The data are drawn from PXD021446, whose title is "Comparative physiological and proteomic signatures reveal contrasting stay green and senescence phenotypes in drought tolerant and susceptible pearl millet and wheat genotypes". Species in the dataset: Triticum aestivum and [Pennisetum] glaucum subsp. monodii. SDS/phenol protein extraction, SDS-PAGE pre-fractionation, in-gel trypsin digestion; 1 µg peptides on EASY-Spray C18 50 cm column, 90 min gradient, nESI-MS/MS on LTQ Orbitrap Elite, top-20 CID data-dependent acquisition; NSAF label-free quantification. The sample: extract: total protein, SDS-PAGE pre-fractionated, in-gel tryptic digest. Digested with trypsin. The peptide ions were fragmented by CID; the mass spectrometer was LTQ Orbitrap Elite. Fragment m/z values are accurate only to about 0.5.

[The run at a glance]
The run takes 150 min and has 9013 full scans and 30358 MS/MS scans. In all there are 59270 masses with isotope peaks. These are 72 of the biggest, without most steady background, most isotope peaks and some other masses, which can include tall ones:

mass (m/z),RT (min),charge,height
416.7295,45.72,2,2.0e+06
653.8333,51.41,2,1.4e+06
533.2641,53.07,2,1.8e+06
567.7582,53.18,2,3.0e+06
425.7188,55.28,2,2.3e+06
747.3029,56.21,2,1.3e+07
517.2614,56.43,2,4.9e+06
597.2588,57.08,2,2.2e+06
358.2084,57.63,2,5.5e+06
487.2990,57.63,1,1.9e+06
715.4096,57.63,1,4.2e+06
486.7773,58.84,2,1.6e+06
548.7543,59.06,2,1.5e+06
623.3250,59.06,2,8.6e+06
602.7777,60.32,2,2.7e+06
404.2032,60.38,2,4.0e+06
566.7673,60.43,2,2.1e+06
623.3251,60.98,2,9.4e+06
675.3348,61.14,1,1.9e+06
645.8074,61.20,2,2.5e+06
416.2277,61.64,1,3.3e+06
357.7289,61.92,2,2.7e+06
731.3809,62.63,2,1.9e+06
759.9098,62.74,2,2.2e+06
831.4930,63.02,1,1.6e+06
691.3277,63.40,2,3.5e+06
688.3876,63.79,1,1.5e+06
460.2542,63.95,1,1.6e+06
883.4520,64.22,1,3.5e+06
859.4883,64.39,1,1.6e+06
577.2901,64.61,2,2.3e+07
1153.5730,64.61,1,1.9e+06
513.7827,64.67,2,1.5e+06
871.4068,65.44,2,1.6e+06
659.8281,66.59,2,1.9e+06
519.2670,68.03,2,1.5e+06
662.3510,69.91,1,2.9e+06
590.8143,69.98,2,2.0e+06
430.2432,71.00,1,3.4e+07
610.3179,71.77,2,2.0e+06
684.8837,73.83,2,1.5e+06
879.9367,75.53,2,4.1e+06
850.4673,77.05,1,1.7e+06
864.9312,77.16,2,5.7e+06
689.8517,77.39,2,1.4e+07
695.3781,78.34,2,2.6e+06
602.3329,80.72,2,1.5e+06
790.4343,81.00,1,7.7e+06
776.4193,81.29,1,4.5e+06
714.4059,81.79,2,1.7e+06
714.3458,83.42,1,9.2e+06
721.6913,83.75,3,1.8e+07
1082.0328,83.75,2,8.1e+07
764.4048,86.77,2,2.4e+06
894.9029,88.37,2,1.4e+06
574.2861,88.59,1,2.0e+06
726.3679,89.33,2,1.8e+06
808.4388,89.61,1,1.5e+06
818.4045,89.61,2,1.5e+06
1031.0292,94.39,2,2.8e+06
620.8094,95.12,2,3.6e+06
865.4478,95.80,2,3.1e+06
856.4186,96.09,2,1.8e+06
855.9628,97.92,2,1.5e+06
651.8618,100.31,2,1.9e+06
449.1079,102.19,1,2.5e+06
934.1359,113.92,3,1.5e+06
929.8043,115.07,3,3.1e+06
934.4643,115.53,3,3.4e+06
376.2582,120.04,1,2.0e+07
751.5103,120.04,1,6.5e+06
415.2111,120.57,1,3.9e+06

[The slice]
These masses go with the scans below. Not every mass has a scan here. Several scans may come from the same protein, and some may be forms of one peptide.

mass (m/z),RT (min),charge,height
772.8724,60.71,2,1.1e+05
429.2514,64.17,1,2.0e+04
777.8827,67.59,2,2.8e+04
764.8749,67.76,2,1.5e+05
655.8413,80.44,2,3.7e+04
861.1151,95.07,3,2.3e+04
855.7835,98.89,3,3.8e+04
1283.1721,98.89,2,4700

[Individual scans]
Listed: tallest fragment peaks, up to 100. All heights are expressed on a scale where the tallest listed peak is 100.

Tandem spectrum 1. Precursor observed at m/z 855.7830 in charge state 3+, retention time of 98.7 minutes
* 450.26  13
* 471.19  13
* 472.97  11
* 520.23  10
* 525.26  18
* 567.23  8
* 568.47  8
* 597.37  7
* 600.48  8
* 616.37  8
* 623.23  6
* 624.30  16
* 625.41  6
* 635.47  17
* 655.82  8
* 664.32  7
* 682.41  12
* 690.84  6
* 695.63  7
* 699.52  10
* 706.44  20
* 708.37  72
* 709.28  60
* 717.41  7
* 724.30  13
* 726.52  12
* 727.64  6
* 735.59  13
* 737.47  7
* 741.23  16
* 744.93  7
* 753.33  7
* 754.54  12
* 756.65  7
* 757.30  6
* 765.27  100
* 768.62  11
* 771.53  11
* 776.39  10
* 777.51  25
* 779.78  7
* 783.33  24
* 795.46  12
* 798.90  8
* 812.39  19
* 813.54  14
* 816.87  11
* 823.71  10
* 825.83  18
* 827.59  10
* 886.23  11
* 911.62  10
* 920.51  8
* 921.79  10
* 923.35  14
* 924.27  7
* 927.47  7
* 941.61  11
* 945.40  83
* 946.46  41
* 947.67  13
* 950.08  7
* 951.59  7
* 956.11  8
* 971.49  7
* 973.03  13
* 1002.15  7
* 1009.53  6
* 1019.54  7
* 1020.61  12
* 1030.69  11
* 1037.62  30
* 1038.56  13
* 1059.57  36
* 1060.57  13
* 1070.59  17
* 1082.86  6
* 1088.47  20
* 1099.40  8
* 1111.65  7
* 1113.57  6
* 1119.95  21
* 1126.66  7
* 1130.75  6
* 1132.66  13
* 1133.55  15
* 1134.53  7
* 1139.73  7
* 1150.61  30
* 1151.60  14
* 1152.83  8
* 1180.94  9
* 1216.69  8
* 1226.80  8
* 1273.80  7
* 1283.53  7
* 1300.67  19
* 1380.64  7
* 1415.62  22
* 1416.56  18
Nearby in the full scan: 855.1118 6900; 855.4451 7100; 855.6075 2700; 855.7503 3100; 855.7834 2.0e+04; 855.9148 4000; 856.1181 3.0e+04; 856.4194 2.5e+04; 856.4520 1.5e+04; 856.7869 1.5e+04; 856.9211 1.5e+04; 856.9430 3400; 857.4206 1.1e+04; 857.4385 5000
Leading candidate: LLTPAEVAAK[Carbamyl]LPSTANPAAADMVDR [good, 90%]
From: Flavone O-methyltransferase 1 (OMT1, Q84N28, Triticum aestivum)
Annotated peaks: 520.23 = y4; 616.37 = y12++; 624.30 = b12++; 635.47 = y5; 706.44 = y6; 708.37 = y14++; 724.30 = b7; 765.27 = y15++; 777.51 = y7 or b8-H2O; 795.46 = b8; 886.23 = y17++ or b18-H2O++; 921.79 = y18++ or b19-H2O++; 927.47 = y9-H2O; 945.40 = y9; 946.46 = y9 iso1; 1019.54 = b10-H2O; 1020.61 = b10-NH3; 1037.62 = b10; 1038.56 = b10 iso1; 1059.57 = y10; 1060.57 = y10 iso1; 1113.57 = y11-NH3; 1119.95 = y22++; 1132.66 = b11-H2O; 1150.61 = b11; 1151.60 = b11 iso1; 1226.80 = y24++; 1415.62 = y14; 1416.56 = y14 iso1

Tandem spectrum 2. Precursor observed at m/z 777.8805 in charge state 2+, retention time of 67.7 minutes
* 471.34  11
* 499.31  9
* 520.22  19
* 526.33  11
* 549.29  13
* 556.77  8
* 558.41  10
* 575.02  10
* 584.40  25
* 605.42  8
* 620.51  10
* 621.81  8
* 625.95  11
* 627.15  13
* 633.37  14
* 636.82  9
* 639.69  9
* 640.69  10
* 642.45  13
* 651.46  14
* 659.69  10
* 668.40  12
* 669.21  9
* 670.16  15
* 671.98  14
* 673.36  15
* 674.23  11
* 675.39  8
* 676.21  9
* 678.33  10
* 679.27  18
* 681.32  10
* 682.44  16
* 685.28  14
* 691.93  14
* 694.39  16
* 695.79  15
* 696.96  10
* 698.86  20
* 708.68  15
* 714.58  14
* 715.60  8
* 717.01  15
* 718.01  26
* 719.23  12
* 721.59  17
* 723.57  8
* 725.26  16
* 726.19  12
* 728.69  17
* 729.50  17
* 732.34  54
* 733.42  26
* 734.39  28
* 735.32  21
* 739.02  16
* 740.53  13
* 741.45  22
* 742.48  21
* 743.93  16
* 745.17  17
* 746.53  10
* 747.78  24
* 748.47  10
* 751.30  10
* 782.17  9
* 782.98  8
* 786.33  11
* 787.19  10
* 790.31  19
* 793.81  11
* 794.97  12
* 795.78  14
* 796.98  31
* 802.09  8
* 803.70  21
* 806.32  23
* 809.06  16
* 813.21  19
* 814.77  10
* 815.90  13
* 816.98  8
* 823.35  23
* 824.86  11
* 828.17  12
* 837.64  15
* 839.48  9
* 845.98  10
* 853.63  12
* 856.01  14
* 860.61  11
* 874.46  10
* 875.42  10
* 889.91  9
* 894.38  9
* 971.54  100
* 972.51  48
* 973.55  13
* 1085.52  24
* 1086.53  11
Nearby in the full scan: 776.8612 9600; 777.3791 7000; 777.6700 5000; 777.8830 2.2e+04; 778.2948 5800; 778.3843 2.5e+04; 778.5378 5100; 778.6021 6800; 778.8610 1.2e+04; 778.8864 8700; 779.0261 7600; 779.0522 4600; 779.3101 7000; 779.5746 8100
Leading candidate: LPSTANPAAPDMVDR [firm, 99%]
From: a variant or close relative of Flavone O-methyltransferase 1 (OMT1, Q84N28, Triticum aestivum)
Annotated peaks: 520.22 = y4; 584.40 = b6; 681.32 = b7; 732.34 = y6; 733.42 = y6 iso1; 823.35 = b9; 874.46 = y8; 971.54 = y9; 972.51 = y9 iso1; 1085.52 = y10; 1086.53 = y10 iso1

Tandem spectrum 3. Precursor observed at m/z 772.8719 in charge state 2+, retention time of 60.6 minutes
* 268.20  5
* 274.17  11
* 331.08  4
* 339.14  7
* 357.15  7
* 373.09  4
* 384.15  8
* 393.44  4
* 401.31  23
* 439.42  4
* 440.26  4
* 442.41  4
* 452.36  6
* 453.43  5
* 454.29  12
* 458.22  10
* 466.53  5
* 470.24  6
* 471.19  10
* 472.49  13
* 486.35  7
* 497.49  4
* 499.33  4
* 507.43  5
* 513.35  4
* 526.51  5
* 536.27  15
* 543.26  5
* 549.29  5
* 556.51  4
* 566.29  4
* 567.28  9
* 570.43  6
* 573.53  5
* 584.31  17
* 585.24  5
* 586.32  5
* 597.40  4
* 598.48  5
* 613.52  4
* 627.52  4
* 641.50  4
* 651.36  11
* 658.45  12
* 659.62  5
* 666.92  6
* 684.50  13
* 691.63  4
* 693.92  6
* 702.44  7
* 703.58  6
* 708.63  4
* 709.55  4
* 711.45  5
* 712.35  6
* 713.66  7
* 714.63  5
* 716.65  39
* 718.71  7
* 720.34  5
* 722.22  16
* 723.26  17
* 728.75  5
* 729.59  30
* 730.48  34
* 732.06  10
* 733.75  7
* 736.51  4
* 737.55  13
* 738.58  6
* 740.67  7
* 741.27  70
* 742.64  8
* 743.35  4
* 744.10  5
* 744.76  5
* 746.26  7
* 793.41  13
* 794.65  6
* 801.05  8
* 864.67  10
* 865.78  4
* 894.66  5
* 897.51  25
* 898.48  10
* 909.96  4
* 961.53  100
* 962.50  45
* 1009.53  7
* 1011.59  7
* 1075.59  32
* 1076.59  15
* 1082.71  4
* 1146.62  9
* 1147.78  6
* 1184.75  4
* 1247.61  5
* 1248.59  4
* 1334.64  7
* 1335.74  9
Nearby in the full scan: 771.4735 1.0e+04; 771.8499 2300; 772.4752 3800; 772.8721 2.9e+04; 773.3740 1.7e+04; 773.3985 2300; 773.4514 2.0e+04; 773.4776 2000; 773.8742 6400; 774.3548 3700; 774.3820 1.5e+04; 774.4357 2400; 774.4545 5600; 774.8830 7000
Leading candidate: LPSTANPAAADM[Oxidation]VDR [firm, 99%]
From: Flavone O-methyltransferase 1 (OMT1, Q84N28, Triticum aestivum)
Annotated peaks: 442.41 = a5; 452.36 = b5-H2O; 470.24 = b5; 472.49 = y9-H2O++; 536.27 = y4; 566.29 = b6-H2O; 567.28 = b6-NH3; 584.31 = b6; 585.24 = b6 iso1; 651.36 = y5; 716.65 = y14++; 793.41 = y7; 894.66 = b10; 961.53 = y9; 962.50 = y9 iso1; 1009.53 = b11; 1075.59 = y10; 1076.59 = y10 iso1; 1146.62 = y11; 1147.78 = y11 iso1; 1247.61 = y12; 1248.59 = y12 iso1; 1334.64 = y13

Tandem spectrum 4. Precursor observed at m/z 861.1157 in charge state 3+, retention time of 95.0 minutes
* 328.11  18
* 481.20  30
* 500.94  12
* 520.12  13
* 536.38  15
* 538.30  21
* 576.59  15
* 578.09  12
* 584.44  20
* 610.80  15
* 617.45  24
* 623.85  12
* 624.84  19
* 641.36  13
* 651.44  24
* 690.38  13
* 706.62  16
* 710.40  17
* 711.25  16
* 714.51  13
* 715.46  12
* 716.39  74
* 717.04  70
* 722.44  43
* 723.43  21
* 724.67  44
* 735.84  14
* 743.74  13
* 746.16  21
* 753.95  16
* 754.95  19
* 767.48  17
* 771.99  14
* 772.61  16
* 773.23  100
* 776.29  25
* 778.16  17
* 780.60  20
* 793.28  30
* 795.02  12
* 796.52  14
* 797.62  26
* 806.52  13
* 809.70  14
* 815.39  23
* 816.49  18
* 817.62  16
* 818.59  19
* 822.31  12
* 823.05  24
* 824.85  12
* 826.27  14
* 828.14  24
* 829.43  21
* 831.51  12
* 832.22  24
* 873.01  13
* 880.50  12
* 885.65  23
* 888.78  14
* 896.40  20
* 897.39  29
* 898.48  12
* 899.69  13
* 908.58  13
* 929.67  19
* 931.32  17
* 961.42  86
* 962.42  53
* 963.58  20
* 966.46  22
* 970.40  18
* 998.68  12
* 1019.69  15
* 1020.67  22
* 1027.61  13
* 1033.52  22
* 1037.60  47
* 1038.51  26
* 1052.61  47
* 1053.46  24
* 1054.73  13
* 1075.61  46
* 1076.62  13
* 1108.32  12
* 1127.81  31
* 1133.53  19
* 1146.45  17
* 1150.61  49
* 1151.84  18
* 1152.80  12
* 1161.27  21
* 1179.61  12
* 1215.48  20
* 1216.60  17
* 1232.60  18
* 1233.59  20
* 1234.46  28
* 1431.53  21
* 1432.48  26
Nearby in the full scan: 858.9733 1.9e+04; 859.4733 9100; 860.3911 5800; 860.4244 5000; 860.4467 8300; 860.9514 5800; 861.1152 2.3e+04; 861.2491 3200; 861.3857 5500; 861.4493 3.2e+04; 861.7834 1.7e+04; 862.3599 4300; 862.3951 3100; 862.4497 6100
Against scan 1, this peptide measures about 16.00 Da heavier. The peaks in common include that scan's b7, b10 and b11. Shifted by that mass: that scan's y4 to 536.38, y5 to 651.44, y6 to 722.44, y9 to 961.42, y10 to 1075.61.
Leading candidate: LLTPAEVAAK[Carbamyl]LPSTANPAAADM[Oxidation]VDR [good, 90%]
From: Flavone O-methyltransferase 1 (OMT1, Q84N28, Triticum aestivum)
Annotated peaks: 536.38 = y4; 651.44 = y5; 716.39 = y14++; 722.44 = y6; 723.43 = y6 iso1; 724.67 = b7; 753.95 = b15++; 773.23 = y15++; 793.28 = y7; 929.67 = y18++; 961.42 = y9; 962.42 = y9 iso1; 1020.67 = b10-NH3; 1037.60 = b10; 1038.51 = b10 iso1; 1075.61 = y10; 1076.62 = y10 iso1; 1127.81 = y22++; 1146.45 = y11; 1150.61 = b11

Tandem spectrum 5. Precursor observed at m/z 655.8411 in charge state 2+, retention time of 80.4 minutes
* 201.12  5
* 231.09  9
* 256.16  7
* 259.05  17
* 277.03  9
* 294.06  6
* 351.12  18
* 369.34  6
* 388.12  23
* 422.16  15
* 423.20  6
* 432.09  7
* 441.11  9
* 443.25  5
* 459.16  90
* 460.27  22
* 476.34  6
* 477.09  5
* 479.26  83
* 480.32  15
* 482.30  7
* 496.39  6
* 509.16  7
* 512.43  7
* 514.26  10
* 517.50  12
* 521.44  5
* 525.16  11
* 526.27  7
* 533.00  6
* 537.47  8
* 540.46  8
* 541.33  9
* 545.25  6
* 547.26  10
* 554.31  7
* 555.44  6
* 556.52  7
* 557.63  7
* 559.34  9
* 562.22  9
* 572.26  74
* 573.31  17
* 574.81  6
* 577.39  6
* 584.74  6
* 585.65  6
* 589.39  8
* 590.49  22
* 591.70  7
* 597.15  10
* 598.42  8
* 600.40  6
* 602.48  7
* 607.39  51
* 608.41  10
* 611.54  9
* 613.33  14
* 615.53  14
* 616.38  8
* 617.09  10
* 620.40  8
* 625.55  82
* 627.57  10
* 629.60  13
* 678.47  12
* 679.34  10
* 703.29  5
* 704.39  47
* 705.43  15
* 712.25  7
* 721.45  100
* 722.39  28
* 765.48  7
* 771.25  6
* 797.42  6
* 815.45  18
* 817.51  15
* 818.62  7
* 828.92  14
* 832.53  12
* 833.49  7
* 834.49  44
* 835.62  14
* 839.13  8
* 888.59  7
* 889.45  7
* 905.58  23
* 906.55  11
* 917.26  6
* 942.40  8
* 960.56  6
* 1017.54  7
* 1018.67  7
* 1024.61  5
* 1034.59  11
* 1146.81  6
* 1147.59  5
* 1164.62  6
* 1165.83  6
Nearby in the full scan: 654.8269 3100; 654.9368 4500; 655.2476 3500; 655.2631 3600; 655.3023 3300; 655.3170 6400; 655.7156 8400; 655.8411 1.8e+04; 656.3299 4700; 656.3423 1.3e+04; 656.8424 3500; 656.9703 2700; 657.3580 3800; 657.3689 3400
Leading candidate: EFEALAK[Carbamyl]GAGFK [speculative, 30%]
From: Flavone O-methyltransferase 1 (OMT1, Q84N28, Triticum aestivum), if the peptide is right
Annotated peaks: 259.05 = b2-H2O; 277.03 = b2; 294.06 = y2; 351.12 = y3; 388.12 = b3-H2O; 422.16 = y4; 459.16 = b4-H2O; 460.27 = b4-H2O iso1; 479.26 = y5; 480.32 = y5 iso1; 562.22 = a5; 572.26 = b5-H2O; 573.31 = b5-H2O iso1; 590.49 = b5; 704.39 = y7-NH3; 705.43 = y7-NH3 iso1; 721.45 = y7; 722.39 = y7 iso1; 815.45 = b7-NH3; 817.51 = y8-NH3; 818.62 = y8-NH3 iso1; 832.53 = b7; 833.49 = b7 iso1; 834.49 = y8; 835.62 = y8 iso1; 888.59 = y9-NH3; 889.45 = b8; 905.58 = y9; 906.55 = y9 iso1; 942.40 = b9-H2O; 960.56 = b9; 1034.59 = y10

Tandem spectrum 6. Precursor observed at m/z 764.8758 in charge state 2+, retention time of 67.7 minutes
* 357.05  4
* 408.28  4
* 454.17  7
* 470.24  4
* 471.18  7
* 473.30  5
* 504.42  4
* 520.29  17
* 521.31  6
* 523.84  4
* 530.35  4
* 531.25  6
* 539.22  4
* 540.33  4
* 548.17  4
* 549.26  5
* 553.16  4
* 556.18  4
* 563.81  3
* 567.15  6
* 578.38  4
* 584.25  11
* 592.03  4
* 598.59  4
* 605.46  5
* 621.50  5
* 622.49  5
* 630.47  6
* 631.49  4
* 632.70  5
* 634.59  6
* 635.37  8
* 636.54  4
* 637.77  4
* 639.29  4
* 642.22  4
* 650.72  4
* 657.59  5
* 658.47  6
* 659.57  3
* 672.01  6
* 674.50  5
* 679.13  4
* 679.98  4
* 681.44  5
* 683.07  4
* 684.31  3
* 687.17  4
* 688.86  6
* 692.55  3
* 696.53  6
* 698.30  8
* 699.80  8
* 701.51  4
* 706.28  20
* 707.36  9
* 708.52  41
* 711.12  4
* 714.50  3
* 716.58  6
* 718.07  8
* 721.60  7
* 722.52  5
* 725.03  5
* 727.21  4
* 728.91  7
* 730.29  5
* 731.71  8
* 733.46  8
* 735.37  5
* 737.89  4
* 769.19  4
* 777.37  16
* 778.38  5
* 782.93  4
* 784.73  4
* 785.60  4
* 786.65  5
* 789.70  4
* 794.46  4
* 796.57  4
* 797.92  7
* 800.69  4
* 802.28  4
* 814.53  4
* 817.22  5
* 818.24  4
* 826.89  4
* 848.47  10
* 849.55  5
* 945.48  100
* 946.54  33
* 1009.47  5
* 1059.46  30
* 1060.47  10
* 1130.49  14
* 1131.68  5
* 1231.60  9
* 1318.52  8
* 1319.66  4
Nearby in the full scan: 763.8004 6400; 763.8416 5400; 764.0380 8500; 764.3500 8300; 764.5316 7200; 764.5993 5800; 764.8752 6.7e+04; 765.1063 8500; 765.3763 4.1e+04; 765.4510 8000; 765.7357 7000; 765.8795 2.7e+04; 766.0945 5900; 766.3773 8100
Against scan 3, this peptide measures about 15.99 Da lighter. Shared peaks include scan 3's b5, b6 and b11. Shifted by that mass: scan 3's y4 to 520.29, y5 to 635.37, y7 to 777.37, y9 to 945.48, y10 to 1059.46.
Leading candidate: LPSTANPAAADMVDR [firm, 99%]
From: Flavone O-methyltransferase 1 (OMT1, Q84N28, Triticum aestivum)
Annotated peaks: 470.24 = b5; 520.29 = y4; 521.31 = y4 iso1; 584.25 = b6; 635.37 = y5; 636.54 = y5 iso1; 681.44 = b7; 706.28 = y6; 707.36 = y6 iso1; 708.52 = y14++; 735.37 = b8-NH3; 777.37 = y7; 778.38 = y7 iso1; 848.47 = y8; 849.55 = y8 iso1; 945.48 = y9; 946.54 = y9 iso1; 1009.47 = b11; 1059.46 = y10; 1060.47 = y10 iso1; 1130.49 = y11; 1131.68 = y11 iso1; 1231.60 = y12; 1318.52 = y13; 1319.66 = y13 iso1

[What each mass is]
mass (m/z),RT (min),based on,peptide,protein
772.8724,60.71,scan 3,LPSTANPAAADM[Oxidation]VDR,OMT1
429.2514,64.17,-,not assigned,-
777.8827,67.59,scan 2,LPSTANPAAPDMVDR,a variant or close relative of OMT1
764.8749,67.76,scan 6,LPSTANPAAADMVDR,OMT1
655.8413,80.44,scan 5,EFEALAK[Carbamyl]GAGFK (only a guess),"OMT1, if the peptide is right"
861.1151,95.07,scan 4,LLTPAEVAAK[Carbamyl]LPSTANPAAADM[Oxidation]VDR,OMT1
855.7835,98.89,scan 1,LLTPAEVAAK[Carbamyl]LPSTANPAAADMVDR,OMT1
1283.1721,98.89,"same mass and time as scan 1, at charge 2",LLTPAEVAAK[Carbamyl]LPSTANPAAADMVDR,OMT1

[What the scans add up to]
- Scans 1, 2, 3, 4 and 6: 3 peptides of Flavone O-methyltransferase 1 (OMT1, Q84N28, Triticum aestivum) or of its close relatives. Scan 5 may belong here too.